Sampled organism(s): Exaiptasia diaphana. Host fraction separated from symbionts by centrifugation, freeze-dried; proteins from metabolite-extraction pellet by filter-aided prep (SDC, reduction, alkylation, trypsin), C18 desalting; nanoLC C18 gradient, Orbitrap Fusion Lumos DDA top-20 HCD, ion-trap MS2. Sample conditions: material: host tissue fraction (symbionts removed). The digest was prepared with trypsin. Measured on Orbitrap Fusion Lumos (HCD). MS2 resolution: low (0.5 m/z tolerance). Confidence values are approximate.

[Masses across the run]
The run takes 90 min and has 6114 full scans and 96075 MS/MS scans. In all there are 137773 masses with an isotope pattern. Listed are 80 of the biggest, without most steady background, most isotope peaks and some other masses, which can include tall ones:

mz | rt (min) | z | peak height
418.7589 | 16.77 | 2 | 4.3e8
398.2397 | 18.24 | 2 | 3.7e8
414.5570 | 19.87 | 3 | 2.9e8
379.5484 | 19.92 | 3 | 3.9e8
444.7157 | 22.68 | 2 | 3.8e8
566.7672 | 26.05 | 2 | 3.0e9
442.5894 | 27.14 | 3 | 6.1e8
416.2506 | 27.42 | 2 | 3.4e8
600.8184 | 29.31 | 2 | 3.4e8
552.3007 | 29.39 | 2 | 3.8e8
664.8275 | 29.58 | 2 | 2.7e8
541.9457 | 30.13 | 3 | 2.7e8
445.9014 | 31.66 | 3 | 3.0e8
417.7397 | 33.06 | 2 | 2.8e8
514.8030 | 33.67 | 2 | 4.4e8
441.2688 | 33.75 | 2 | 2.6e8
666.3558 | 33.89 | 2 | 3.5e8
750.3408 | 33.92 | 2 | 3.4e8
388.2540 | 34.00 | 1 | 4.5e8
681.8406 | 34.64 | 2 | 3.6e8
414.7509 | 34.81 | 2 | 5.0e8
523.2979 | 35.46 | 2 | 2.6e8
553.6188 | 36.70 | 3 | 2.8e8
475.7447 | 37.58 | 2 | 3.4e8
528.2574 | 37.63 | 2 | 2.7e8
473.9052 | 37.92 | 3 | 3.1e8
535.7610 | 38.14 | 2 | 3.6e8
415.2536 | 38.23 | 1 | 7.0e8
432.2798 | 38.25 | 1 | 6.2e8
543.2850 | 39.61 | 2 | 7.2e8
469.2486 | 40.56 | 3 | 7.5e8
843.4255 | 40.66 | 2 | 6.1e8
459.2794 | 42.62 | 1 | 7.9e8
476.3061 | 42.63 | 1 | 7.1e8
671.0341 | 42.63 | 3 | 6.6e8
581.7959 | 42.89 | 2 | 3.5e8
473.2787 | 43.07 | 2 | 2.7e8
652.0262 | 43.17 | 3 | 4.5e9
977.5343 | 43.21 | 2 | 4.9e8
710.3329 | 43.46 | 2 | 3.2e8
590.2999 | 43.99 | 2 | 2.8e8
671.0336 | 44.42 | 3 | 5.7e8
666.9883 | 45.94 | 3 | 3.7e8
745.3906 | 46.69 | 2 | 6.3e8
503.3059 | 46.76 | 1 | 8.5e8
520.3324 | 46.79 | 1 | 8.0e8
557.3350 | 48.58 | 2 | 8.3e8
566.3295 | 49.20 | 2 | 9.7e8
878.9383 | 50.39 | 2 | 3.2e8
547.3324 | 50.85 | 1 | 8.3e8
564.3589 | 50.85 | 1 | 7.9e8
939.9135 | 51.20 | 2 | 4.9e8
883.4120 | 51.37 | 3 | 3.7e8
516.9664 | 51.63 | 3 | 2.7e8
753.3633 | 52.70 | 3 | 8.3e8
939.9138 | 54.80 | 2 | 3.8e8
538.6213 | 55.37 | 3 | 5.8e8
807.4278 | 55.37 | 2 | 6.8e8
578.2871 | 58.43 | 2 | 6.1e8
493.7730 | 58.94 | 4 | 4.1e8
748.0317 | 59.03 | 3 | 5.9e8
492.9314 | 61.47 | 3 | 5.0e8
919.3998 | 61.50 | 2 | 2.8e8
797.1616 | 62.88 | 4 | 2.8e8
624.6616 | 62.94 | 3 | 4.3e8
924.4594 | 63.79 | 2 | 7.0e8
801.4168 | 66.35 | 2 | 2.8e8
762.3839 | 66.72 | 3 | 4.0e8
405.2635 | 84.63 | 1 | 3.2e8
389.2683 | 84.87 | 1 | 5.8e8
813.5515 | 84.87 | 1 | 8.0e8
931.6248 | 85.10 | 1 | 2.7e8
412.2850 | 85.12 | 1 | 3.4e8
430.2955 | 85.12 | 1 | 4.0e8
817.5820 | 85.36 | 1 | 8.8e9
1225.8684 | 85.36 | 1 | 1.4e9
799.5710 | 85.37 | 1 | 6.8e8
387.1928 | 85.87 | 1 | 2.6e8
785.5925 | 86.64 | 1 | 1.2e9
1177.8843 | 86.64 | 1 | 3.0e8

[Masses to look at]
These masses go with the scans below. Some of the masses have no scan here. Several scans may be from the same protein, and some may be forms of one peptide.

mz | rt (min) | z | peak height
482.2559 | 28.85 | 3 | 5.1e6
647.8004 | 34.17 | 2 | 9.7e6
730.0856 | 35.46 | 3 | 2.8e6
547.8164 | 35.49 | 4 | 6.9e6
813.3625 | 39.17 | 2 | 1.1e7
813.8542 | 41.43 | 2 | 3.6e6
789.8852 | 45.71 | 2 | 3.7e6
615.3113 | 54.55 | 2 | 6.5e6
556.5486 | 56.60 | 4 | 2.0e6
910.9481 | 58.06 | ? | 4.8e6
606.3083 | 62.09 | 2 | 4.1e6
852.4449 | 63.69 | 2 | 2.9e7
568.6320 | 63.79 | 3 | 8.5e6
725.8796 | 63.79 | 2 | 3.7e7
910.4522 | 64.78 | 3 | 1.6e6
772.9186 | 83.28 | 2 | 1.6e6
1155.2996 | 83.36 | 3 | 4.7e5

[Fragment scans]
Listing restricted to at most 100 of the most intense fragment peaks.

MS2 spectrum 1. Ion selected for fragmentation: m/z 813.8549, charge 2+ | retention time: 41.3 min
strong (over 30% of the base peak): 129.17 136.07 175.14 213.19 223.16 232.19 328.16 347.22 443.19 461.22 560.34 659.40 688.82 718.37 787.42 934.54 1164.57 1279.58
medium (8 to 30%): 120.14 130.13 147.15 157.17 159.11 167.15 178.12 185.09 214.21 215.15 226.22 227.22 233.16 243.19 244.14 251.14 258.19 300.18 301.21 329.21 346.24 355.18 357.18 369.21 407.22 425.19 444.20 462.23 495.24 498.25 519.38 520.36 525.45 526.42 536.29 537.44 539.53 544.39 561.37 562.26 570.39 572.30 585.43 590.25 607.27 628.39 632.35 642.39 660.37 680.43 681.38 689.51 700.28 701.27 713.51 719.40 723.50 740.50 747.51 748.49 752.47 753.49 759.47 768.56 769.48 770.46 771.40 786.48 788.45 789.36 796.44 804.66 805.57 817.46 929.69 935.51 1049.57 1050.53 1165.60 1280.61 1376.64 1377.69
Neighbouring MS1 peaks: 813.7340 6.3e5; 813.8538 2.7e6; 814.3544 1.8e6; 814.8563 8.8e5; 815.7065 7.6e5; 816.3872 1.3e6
Sequence: YSPDDDFQVVNN[+0.9840]GR, probability 90%; else YSPDDDFQVVN[+0.9840]NGR, probability 10%
Labelled peaks, taking the likeliest candidate:
| m/z | ion |
|---|---|
| 120.14 | imm F |
| 157.17 | y1-18 |
| 175.14 | y1 |
| 215.15 | y2-17 |
| 223.16 | a2 |
| 232.19 | y2 |
| 251.14 | b2 |
| 347.22 | y3 |
| 443.19 | y4-18 |
| 461.22 | y4 |
| 462.23 | y4 iso1 |
| 525.45 | y9(2+) |
| 560.34 | y5 |
| 561.37 | y5 iso1 |
| 642.39 | y6-17 |
| 659.40 | y6 |
| 660.37 | y6 iso1 |
| 688.82 | y12(2+) |
| 770.46 | y7-17 |
| 771.40 | y7-17 iso1 |
| 787.42 | y7 |
| 788.45 | y7 iso1 |
| 934.54 | y8 |
| 935.51 | y8 iso1 |
| 1049.57 | y9 |
| 1050.53 | y9 iso1 |
| 1164.57 | y10 |
| 1165.60 | y10 iso1 |
| 1279.58 | y11 |
| 1376.64 | y12 |
| 1377.69 | y12 iso1 |

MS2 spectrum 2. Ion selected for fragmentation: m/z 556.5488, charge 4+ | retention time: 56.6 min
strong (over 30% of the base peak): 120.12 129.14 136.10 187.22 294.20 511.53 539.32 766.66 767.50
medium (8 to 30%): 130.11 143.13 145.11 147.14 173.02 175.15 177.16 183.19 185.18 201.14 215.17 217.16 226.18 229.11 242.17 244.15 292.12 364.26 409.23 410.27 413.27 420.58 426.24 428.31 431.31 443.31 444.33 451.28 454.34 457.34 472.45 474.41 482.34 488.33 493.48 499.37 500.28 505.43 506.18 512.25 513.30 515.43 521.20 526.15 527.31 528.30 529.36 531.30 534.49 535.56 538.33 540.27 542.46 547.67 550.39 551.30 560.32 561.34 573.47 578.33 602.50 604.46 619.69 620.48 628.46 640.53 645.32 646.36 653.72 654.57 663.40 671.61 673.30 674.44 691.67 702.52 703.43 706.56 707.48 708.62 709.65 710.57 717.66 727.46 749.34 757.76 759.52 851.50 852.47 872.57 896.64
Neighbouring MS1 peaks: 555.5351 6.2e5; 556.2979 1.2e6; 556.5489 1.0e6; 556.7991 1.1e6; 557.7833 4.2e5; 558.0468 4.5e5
Sequence: TITDFLPQVENIGEKKDFK via the M+1 peak, probability 99%
Labelled peaks:
| m/z | ion |
|---|---|
| 120.12 | imm F |
| 129.14 | y1-18 |
| 147.14 | y1 |
| 187.22 | a2 |
| 215.17 | b2 |
| 294.20 | y2 |
| 409.23 | y3 |
| 431.31 | b4 |
| 511.53 | y13(3+) |
| 578.33 | b5 |
| 604.46 | y10(2+) |
| 766.66 | y13(2+) |
| 851.50 | y7 |
| 896.64 | y15(2+) |

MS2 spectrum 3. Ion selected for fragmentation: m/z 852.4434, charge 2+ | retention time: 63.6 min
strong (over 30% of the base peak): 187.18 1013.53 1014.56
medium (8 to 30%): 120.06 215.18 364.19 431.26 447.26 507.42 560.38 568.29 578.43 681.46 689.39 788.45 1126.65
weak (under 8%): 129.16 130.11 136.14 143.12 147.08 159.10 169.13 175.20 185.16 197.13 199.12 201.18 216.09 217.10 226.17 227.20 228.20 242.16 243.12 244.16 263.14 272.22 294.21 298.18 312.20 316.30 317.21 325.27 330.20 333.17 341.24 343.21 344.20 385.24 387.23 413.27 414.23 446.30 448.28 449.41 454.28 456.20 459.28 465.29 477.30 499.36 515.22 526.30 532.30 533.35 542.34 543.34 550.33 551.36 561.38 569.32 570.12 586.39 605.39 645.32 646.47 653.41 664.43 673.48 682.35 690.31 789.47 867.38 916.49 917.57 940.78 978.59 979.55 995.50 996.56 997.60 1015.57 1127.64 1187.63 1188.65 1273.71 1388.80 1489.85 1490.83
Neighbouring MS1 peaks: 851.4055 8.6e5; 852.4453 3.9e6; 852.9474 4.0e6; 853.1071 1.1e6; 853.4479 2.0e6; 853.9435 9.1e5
Sequence: TITDFLPQVENIGEK, probability 99%
Labelled peaks:
| m/z | ion |
|---|---|
| 120.06 | imm F |
| 129.16 | y1-18 |
| 147.08 | y1 |
| 187.18 | a2 |
| 197.13 | b2-18 |
| 215.18 | b2 |
| 298.18 | b3-18 |
| 316.30 | b3 |
| 333.17 | y3 |
| 413.27 | b4-18 |
| 431.26 | b4 |
| 446.30 | y4 |
| 507.42 | y9(2+) |
| 542.34 | y5-18 |
| 550.33 | a5 |
| 560.38 | y5 |
| 561.38 | y5 iso1 |
| 578.43 | b5 |
| 673.48 | b6-18 |
| 689.39 | y6 |
| 690.31 | y6 iso1 |
| 788.45 | y7 or b7 |
| 995.50 | y9-18 |
| 996.56 | y9-17 |
| 1013.53 | y9 |
| 1014.56 | y9 iso1 |
| 1126.65 | y10 |
| 1273.71 | y11 |
| 1388.80 | y12 |
| 1489.85 | y13 |
| 1490.83 | y13 iso1 |

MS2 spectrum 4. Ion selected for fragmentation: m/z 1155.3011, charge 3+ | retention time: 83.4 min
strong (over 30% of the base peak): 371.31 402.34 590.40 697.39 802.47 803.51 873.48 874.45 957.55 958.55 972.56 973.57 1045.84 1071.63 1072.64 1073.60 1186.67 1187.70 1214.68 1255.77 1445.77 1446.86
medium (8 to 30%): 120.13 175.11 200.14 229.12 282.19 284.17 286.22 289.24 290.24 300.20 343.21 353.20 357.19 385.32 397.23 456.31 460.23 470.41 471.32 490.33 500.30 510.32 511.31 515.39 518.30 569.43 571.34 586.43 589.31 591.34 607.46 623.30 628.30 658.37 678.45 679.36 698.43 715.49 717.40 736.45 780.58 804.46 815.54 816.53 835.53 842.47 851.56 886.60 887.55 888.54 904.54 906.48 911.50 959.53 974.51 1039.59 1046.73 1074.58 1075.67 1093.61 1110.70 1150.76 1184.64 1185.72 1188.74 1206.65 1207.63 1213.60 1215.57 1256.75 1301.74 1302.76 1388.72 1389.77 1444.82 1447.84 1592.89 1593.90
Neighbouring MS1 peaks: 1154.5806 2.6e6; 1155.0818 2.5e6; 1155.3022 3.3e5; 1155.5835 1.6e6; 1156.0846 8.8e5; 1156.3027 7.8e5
Sequence: DGLVLQAPGGGGAIPAPPLNSNLVALVVAPDTTAAAR, probability 90%
Labelled peaks:
| m/z | ion |
|---|---|
| 175.11 | y1 |
| 286.22 | b3 |
| 300.20 | y3-17 |
| 353.20 | y7(2+) |
| 385.32 | b4 |
| 590.40 | y6 |
| 591.34 | y6 iso1 |
| 697.39 | b7 |
| 802.47 | y8 |
| 803.51 | y8 iso1 |
| 851.56 | b9 |
| 873.48 | y9 |
| 874.45 | y9 iso1 |
| 972.56 | y10 |
| 973.57 | y10 iso1 |
| 1045.84 | y21(2+) |
| 1071.63 | y11 |
| 1093.61 | b13 |
| 1184.64 | y12 |
| 1185.72 | y12 iso1 |
| 1186.67 | y24(2+) |
| 1206.65 | b14 |
| 1255.77 | y13 |
| 1256.75 | y13 iso1 |

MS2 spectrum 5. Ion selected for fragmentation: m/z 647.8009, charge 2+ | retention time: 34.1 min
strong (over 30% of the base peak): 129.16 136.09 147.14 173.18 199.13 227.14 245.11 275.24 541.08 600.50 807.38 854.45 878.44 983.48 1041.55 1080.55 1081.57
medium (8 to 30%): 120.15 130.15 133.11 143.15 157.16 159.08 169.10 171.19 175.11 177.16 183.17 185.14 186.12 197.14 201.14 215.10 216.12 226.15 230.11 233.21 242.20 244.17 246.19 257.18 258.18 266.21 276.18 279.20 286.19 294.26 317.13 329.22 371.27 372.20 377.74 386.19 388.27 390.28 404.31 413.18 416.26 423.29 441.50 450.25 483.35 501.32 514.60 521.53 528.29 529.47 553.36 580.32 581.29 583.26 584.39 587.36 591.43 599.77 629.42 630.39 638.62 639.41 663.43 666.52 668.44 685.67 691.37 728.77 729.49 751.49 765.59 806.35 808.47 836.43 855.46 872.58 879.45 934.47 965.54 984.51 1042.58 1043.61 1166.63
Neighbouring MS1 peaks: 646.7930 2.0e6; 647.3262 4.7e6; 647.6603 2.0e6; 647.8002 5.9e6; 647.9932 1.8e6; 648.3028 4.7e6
Sequence: [+42.0106]-ATPEWDYDKK, probability 99%
Labelled peaks:
| m/z | ion |
|---|---|
| 129.16 | y1-18 |
| 136.09 | imm Y |
| 147.14 | y1 |
| 159.08 | imm W |
| 197.14 | b2-18 |
| 215.10 | b2 |
| 258.18 | y2-17 |
| 275.24 | y2 |
| 294.26 | b3-18 |
| 390.28 | y3 |
| 423.29 | b4-18 |
| 541.08 | y8(2+) |
| 553.36 | y4 |
| 591.43 | y9(2+) |
| 668.44 | y5 |
| 836.43 | y6-18 |
| 854.45 | y6 |
| 855.46 | y6 iso1 |
| 983.48 | y7 |
| 984.51 | y7 iso1 |
| 1080.55 | y8 |
| 1081.57 | y8 iso1 |

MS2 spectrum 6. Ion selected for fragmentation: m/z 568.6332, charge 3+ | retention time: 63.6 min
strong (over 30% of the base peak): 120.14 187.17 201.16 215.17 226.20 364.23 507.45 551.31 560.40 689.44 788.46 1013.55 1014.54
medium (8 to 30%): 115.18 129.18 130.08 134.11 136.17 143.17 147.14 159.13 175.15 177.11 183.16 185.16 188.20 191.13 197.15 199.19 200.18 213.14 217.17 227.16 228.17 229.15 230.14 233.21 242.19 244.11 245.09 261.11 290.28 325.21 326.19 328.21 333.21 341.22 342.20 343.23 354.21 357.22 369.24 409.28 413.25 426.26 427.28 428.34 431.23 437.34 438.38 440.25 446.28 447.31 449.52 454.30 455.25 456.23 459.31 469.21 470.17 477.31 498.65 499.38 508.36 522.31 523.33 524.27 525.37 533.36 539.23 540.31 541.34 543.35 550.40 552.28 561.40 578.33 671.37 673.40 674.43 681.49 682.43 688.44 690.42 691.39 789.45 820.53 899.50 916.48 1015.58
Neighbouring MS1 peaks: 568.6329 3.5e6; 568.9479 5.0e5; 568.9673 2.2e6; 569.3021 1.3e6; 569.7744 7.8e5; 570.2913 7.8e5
Same neutral mass as scan 3, at another charge and at about the same time. Shared peaks include scan 3's b5, y1, y3, y4, y5, y6, y9 and y9(2+).
Sequence: TITDFLPQVENIGEK, probability 99%
Labelled peaks:
| m/z | ion |
|---|---|
| 120.14 | imm F |
| 129.18 | y1-18 |
| 147.14 | y1 |
| 187.17 | a2 |
| 197.15 | b2-18 |
| 215.17 | b2 |
| 333.21 | y3 |
| 413.25 | b4-18 |
| 431.23 | b4 |
| 446.28 | y4 |
| 507.45 | y9(2+) |
| 543.35 | y5-17 |
| 560.40 | y5 |
| 578.33 | b5 |
| 671.37 | y6-18 |
| 673.40 | b6-18 |
| 674.43 | b6-18 iso1 |
| 689.44 | y6 |
| 690.42 | y6 iso1 |
| 788.46 | y7 or b7 |
| 916.48 | y8 or b8 |
| 1013.55 | y9 |
| 1014.54 | y9 iso1 |

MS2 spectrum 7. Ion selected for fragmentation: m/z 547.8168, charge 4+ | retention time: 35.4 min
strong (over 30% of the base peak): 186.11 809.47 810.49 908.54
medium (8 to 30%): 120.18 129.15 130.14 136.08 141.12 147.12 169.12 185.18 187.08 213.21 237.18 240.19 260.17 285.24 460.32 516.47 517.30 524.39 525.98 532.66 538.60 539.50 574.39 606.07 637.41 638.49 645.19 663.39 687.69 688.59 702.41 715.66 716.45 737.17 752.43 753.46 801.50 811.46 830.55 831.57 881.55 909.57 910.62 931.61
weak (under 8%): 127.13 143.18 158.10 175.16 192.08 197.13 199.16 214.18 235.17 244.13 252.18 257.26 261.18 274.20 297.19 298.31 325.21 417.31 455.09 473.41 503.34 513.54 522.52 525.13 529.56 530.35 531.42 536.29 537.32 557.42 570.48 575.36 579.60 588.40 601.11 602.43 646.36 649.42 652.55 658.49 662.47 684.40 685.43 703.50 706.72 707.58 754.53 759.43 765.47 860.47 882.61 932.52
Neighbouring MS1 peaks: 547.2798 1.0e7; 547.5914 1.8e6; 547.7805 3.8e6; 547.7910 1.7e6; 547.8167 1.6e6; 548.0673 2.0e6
Sequence: IVVITHGKEPTIVVQNGEVR, probability 99%
Labelled peaks:
| m/z | ion |
|---|---|
| 175.16 | y1 |
| 185.18 | a2 |
| 213.21 | b2 |
| 274.20 | y2 |
| 460.32 | y4 |
| 574.39 | y5 |
| 575.36 | y5 iso1 |
| 645.19 | b12(2+) |
| 663.39 | b6 |
| 684.40 | y6-18 |
| 702.41 | y6 |
| 703.50 | y6 iso1 |
| 801.50 | y7 |
| 830.55 | b8-18 |
| 831.57 | b8-18 iso1 |

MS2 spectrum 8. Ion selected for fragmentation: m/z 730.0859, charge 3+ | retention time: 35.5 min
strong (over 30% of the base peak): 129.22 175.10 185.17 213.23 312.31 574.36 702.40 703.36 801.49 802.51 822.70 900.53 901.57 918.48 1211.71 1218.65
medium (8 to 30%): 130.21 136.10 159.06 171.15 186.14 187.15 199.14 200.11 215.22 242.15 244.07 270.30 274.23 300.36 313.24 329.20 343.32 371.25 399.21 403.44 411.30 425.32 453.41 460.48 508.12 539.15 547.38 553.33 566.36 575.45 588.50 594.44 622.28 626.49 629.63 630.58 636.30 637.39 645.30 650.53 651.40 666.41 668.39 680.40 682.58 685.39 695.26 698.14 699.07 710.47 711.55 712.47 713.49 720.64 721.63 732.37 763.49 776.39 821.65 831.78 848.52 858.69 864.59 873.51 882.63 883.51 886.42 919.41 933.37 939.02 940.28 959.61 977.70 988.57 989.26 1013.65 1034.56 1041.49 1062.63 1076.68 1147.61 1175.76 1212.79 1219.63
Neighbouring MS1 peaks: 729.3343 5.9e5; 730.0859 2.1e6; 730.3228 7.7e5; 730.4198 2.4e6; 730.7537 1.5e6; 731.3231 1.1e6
Same neutral mass as scan 7, in a different charge state and at about the same time. The peaks in common include that scan's b2, y1, y2, y5, y6 and y7.
Sequence: IVVITHGKEPTIVVQNGEVR, probability 99%
Labelled peaks:
| m/z | ion |
|---|---|
| 175.10 | y1 |
| 185.17 | a2 |
| 213.23 | b2 |
| 274.23 | y2 |
| 312.31 | b3 |
| 425.32 | b4 |
| 574.36 | y5 |
| 575.45 | y5 iso1 |
| 588.50 | b11(2+) |
| 685.39 | y6-17 or b13-18(2+) |
| 702.40 | y6 |
| 703.36 | y6 iso1 |
| 763.49 | y14(2+) |
| 801.49 | y7 |
| 802.51 | y7 iso1 |
| 848.52 | b8 |
| 882.63 | y16(2+) or y8-18 |
| 900.53 | y8 |
| 901.57 | y8 iso1 |
| 939.02 | y17(2+) |
| 959.61 | b9-18 |
| 977.70 | b9 |
| 988.57 | y18(2+) |
| 1013.65 | y9 |
| 1175.76 | b11 |
| 1211.71 | y11 |
| 1212.79 | y11 iso1 |

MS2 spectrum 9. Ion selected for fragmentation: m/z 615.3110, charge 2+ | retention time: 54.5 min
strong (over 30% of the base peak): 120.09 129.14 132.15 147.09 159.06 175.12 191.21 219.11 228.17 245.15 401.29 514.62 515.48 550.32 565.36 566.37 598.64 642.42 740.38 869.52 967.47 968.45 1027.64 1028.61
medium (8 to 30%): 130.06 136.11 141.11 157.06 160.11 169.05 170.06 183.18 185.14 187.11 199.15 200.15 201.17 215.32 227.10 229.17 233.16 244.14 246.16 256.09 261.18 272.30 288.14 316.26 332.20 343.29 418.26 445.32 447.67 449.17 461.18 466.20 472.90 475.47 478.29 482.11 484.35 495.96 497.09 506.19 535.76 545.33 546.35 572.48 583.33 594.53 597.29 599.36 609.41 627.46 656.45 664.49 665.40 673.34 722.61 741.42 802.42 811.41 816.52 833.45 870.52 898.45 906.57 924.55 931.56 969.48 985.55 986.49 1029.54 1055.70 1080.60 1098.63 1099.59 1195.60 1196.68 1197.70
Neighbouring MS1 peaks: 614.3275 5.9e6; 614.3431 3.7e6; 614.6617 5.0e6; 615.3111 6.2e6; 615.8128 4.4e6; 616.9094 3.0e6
Sequence: SSWELHTGSLI, probability 99%
Labelled peaks:
| m/z | ion |
|---|---|
| 132.15 | y1 |
| 147.09 | a2 |
| 157.06 | b2-18 |
| 159.06 | imm W |
| 175.12 | b2 |
| 245.15 | y2 |
| 332.20 | y3 |
| 609.41 | y6-18 |
| 627.46 | y6 |
| 740.38 | y7 or b6 |
| 869.52 | y8 |
| 870.52 | y8 iso1 |
| 898.45 | b8 |
| 967.47 | b9-18 |
| 968.45 | b9-18 iso1 |
| 985.55 | b9 |
| 986.49 | b9 iso1 |
| 1055.70 | y9 |
| 1080.60 | b10-18 |
| 1098.63 | b10 |
| 1099.59 | b10 iso1 |

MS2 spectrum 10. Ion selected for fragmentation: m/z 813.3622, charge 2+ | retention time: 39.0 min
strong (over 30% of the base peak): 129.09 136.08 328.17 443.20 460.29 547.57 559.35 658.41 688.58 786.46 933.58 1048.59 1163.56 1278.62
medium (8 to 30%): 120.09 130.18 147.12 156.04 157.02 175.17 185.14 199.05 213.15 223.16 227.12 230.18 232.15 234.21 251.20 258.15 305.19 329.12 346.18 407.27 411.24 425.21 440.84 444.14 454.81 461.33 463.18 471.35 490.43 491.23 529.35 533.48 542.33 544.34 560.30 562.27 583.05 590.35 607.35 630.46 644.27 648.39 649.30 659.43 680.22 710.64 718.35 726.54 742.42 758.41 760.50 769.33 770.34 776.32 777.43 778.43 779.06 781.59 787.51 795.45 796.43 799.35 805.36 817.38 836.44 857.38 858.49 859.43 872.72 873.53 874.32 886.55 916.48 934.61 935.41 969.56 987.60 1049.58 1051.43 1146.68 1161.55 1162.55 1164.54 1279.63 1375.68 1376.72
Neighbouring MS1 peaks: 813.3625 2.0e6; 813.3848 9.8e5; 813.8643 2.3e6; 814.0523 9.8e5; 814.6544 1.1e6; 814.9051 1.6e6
Against scan 1, this peptide measures about 0.99 Da lighter. Recurring here: that scan's b2, y1, y2 and y12(2+).
Sequence: YSPDDDFQVVNNGR, probability 99%
Labelled peaks:
| m/z | ion |
|---|---|
| 120.09 | imm F |
| 175.17 | y1 |
| 223.16 | a2 |
| 232.15 | y2 |
| 251.20 | b2 |
| 328.17 | y3-18 |
| 346.18 | y3 |
| 460.29 | y4 |
| 461.33 | y4 iso1 |
| 463.18 | b4 |
| 542.33 | y5-17 |
| 559.35 | y5 |
| 658.41 | y6 |
| 659.43 | y6 iso1 |
| 688.58 | y12(2+) |
| 786.46 | y7 |
| 787.51 | y7 iso1 |
| 916.48 | y8-17 |
| 933.58 | y8 |
| 934.61 | y8 iso1 |
| 1048.59 | y9 |
| 1049.58 | y9 iso1 |
| 1163.56 | y10 |
| 1164.54 | y10 iso1 |
| 1278.62 | y11 |
| 1279.63 | y11 iso1 |
| 1375.68 | y12 |
| 1376.72 | y12 iso1 |

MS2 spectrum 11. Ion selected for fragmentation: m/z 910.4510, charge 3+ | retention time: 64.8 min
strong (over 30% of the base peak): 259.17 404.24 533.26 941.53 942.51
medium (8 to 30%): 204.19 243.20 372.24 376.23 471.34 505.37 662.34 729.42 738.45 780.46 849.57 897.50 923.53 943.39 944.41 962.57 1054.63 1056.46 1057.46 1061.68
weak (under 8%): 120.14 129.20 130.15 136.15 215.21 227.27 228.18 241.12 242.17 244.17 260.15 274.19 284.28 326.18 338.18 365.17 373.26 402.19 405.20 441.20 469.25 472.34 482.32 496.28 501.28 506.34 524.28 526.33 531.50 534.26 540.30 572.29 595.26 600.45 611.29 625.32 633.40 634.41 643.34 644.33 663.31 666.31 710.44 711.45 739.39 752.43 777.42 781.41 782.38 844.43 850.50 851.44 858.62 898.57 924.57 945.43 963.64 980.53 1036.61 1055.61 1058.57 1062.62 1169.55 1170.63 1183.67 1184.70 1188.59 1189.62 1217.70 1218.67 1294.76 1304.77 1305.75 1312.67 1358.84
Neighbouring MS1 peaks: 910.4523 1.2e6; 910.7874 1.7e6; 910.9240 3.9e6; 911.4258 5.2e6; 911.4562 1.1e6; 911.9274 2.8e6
Sequence: C[+39.9949]GHWAANYIIQQSGVVLTDKPNFK, probability 70%
Labelled peaks:
| m/z | ion |
|---|---|
| 120.14 | imm F |
| 129.20 | y1-18 |
| 136.15 | imm Y |
| 338.18 | b3 |
| 505.37 | y4 |
| 506.34 | y4 iso1 |
| 524.28 | b4 |
| 595.26 | b5 |
| 633.40 | y5 |
| 666.31 | b6 |
| 780.46 | b7 |
| 781.41 | b7 iso1 |
| 849.57 | y7 |
| 850.50 | y7 iso1 |
| 962.57 | y8 |
| 963.64 | y8 iso1 |
| 1056.46 | b9 |
| 1057.46 | b9 iso1 |
| 1061.68 | y9 |
| 1062.62 | y9 iso1 |
| 1169.55 | b10 |
| 1170.63 | b10 iso1 |
| 1217.70 | y11 |
| 1218.67 | b22(2+) |
| 1304.77 | y12 |
| 1305.75 | y12 iso1 |

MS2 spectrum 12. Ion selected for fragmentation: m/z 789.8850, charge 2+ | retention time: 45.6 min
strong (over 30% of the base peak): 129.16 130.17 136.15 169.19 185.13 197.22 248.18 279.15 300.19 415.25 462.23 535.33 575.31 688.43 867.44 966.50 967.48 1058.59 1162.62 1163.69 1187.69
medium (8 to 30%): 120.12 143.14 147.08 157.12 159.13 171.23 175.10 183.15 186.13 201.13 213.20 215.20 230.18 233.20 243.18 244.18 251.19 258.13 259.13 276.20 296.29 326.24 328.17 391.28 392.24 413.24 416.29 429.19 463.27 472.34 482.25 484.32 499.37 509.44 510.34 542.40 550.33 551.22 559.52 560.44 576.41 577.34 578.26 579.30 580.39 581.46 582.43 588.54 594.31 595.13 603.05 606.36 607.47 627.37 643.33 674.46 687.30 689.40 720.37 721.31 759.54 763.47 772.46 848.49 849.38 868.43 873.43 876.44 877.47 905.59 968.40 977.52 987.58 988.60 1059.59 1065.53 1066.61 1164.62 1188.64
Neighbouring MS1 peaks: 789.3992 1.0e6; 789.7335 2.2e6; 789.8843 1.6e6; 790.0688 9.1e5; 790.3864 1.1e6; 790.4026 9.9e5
Sequence: YDLEANNAILADEK, probability 99%
Labelled peaks:
| m/z | ion |
|---|---|
| 129.16 | y1-18 |
| 147.08 | y1 |
| 251.19 | a2 |
| 258.13 | y2-18 |
| 276.20 | y2 |
| 279.15 | b2 |
| 391.28 | y3 |
| 392.24 | b3 |
| 462.23 | y4 |
| 575.31 | y5 |
| 576.41 | y5 iso1 |
| 594.31 | y11(2+) |
| 688.43 | y6 |
| 759.54 | y7 |
| 873.43 | y8 or b8-18 |
| 987.58 | y9 |
| 988.60 | y9 iso1 |
| 1058.59 | y10 |
| 1059.59 | y10 iso1 |
| 1187.69 | y11 |

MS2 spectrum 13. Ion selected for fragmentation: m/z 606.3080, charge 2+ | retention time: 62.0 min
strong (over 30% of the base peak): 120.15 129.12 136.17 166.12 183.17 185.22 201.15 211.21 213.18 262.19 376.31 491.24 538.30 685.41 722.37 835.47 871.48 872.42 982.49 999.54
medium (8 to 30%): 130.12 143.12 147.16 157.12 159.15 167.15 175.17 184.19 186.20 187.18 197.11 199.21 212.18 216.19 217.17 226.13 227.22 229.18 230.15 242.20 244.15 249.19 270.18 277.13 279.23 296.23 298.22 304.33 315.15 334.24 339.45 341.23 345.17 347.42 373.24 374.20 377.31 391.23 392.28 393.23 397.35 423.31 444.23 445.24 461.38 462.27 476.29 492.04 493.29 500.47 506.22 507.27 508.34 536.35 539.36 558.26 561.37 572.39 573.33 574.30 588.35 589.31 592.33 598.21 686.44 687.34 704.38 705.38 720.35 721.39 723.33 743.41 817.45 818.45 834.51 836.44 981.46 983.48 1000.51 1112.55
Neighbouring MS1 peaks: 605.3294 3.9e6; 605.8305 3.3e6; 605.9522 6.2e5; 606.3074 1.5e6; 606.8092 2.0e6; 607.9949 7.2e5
Sequence: VLQWFFEDK, probability 99%
Labelled peaks:
| m/z | ion |
|---|---|
| 120.15 | imm F |
| 129.12 | y1-18 |
| 147.16 | y1 |
| 159.15 | imm W |
| 185.22 | a2 |
| 213.18 | b2 |
| 244.15 | y2-18 |
| 262.19 | y2 |
| 341.23 | b3 |
| 373.24 | y3-18 |
| 391.23 | y3 |
| 500.47 | y7(2+) |
| 538.30 | y4 |
| 539.36 | y4 iso1 |
| 685.41 | y5 |
| 871.48 | y6 |
| 872.42 | y6 iso1 |
| 981.46 | y7-18 |
| 999.54 | y7 |
| 1000.51 | y7 iso1 |
| 1112.55 | y8 |

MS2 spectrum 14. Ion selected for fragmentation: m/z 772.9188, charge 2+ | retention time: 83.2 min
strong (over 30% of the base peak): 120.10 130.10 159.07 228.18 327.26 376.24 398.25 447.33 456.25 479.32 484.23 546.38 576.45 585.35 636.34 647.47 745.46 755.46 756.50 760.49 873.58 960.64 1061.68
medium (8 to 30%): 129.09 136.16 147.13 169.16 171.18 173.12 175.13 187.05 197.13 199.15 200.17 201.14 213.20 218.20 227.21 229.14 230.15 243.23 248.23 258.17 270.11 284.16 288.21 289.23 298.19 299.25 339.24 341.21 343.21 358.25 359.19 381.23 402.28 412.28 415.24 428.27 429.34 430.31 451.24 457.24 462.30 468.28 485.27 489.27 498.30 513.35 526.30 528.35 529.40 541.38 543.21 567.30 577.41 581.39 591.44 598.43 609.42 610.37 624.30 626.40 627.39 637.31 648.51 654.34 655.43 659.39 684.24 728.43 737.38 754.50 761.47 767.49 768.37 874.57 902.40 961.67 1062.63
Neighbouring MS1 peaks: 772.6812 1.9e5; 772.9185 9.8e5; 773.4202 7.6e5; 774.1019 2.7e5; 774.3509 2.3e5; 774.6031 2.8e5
Sequence: [-17.0265]-QSVWTSLIASSIAAK, probability 99%
Labelled peaks:
| m/z | ion |
|---|---|
| 147.13 | y1 |
| 159.07 | imm W |
| 171.18 | a2 |
| 199.15 | b2 |
| 200.17 | y2-18 |
| 218.20 | y2 |
| 270.11 | a3 |
| 289.23 | y3 |
| 298.19 | b3 |
| 402.28 | y4 |
| 456.25 | a4 |
| 484.23 | b4 |
| 485.27 | b4 iso1 |
| 489.27 | y5 |
| 567.30 | b5-18 |
| 576.45 | y6 |
| 577.41 | y6 iso1 |
| 585.35 | b5 |
| 647.47 | y7 |
| 648.51 | y7 iso1 |
| 654.34 | b6-18 |
| 655.43 | b6-18 iso1 |
| 760.49 | y8 |
| 761.47 | y8 iso1 |
| 873.58 | y9 |
| 874.57 | y9 iso1 |
| 960.64 | y10 |
| 961.67 | y10 iso1 |
| 1061.68 | y11 |
| 1062.63 | y11 iso1 |

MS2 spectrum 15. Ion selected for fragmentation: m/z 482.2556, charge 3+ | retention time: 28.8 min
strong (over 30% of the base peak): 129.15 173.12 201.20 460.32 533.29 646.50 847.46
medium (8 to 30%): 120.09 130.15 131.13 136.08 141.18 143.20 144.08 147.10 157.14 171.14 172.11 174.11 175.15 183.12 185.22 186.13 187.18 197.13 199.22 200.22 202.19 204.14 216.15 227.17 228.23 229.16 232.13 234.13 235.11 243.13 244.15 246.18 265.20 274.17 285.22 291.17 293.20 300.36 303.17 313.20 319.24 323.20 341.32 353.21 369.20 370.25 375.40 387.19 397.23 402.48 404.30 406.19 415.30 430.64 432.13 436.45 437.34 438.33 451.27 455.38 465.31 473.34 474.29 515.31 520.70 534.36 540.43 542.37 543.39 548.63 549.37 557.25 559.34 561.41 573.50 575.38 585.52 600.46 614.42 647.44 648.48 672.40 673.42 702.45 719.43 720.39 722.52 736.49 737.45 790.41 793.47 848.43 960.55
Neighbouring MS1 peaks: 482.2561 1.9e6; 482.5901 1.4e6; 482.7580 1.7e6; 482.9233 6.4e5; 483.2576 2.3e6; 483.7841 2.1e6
Sequence: SLVANLGAANHYSK, probability 99%
Labelled peaks:
| m/z | ion |
|---|---|
| 129.15 | y1-18 |
| 136.08 | imm Y |
| 147.10 | y1 |
| 173.12 | a2 |
| 201.20 | b2 |
| 234.13 | y2 |
| 300.36 | b3 |
| 397.23 | y3 |
| 573.50 | y11(2+) |
| 719.43 | y6 |
| 790.41 | y7 |
| 847.46 | y8 |
| 848.43 | y8 iso1 |
| 960.55 | y9 |

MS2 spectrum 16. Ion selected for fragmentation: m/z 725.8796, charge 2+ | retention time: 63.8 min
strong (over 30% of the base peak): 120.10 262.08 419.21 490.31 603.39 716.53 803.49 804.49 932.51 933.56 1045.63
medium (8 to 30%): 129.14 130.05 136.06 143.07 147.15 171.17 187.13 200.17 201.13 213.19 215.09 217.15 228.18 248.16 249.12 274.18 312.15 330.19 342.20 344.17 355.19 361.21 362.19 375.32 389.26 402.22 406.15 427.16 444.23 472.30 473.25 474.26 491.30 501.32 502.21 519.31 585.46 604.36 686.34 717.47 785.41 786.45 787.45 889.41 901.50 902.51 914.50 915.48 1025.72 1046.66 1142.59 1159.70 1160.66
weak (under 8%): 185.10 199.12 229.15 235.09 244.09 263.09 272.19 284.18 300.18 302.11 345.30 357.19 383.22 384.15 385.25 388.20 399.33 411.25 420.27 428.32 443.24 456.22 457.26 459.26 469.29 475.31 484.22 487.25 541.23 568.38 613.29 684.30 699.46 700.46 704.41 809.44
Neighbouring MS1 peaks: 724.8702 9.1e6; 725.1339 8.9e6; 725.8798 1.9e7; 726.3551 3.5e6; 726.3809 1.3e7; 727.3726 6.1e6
Sequence: GSFNLESLLAGNTK, probability 99%
Labelled peaks:
| m/z | ion |
|---|---|
| 120.10 | imm F |
| 129.14 | y1-18 |
| 147.15 | y1 |
| 248.16 | y2 |
| 274.18 | b3-18 |
| 362.19 | y3 |
| 388.20 | b4-18 |
| 389.26 | b4-17 |
| 402.22 | y4-17 or y8(2+) |
| 406.15 | b4 |
| 419.21 | y4 |
| 420.27 | y4 iso1 |
| 472.30 | y5-18 |
| 473.25 | y5-17 |
| 490.31 | y5 |
| 501.32 | b5-18 |
| 502.21 | b5-17 |
| 519.31 | b5 |
| 603.39 | y6 |
| 604.36 | y6 iso1 |
| 699.46 | y7-17 |
| 716.53 | y7 |
| 717.47 | y7 iso1 |
| 786.45 | y8-17 |
| 787.45 | y8-17 iso1 |
| 803.49 | y8 |
| 804.49 | y8 iso1 |
| 914.50 | y9-18 |
| 932.51 | y9 |
| 933.56 | y9 iso1 |
| 1045.63 | y10 |
| 1046.66 | y10 iso1 |
| 1159.70 | y11 |
| 1160.66 | y11 iso1 |

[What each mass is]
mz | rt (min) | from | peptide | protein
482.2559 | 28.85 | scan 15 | SLVANLGAANHYSK | Adenosine kinase (A0A913WQW0)
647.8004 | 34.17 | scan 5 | [+42.0106]-ATPEWDYDKK | carbonic anhydrase (A0A913XV47)
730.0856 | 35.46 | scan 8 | IVVITHGKEPTIVVQNGEVR | Adenosine kinase (A0A913WQW0)
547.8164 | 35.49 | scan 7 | IVVITHGKEPTIVVQNGEVR | Adenosine kinase (A0A913WQW0)
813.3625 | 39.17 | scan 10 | YSPDDDFQVVNNGR | carbonic anhydrase (A0A913XV47)
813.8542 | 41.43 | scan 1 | YSPDDDFQVVNN[+0.9840]GR (site uncertain) | carbonic anhydrase (A0A913XV47)
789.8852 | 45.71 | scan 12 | YDLEANNAILADEK | Adenosine kinase (A0A913WQW0)
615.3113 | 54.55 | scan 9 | SSWELHTGSLI | Dihydropteridine reductase (A0A913XTN1)
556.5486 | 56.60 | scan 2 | TITDFLPQVENIGEKKDFK via the M+1 peak | carbonic anhydrase (A0A913XV47)
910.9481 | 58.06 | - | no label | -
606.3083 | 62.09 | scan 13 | VLQWFFEDK | Adenosine kinase (A0A913WQW0)
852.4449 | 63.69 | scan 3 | TITDFLPQVENIGEK | carbonic anhydrase (A0A913XV47)
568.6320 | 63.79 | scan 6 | TITDFLPQVENIGEK | carbonic anhydrase (A0A913XV47)
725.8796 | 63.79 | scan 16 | GSFNLESLLAGNTK | carbonic anhydrase (A0A913XV47)
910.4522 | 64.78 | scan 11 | C[+39.9949]GHWAANYIIQQSGVVLTDKPNFK (uncertain) | Adenosine kinase (A0A913WQW0), if the peptide is right
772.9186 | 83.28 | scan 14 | [-17.0265]-QSVWTSLIASSIAAK | Dihydropteridine reductase (A0A913XTN1)
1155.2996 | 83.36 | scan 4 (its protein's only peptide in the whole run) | DGLVLQAPGGGGAIPAPPLNSNLVALVVAPDTTAAAR | Uncharacterized protein (A0A913WQM6) (rests on one peptide)

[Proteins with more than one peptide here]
- Scans 1, 2, 3, 5, 6, 10 and 16: 5 peptides of carbonic anhydrase (A0A913XV47). These scans cover residues 2-11, 51-64 and 159-191 of its 259 residues.
- Scans 7, 8, 12, 13 and 15: 4 peptides of Adenosine kinase (A0A913WQW0). These scans cover residues 39-52, 80-88, 139-152 and 266-285 of its 350 residues. Scan 11 may belong here too.
- Scans 9 and 14: 2 peptides of Dihydropteridine reductase (A0A913XTN1). These scans cover residues 107-121 and 234-244 of its 244 residues.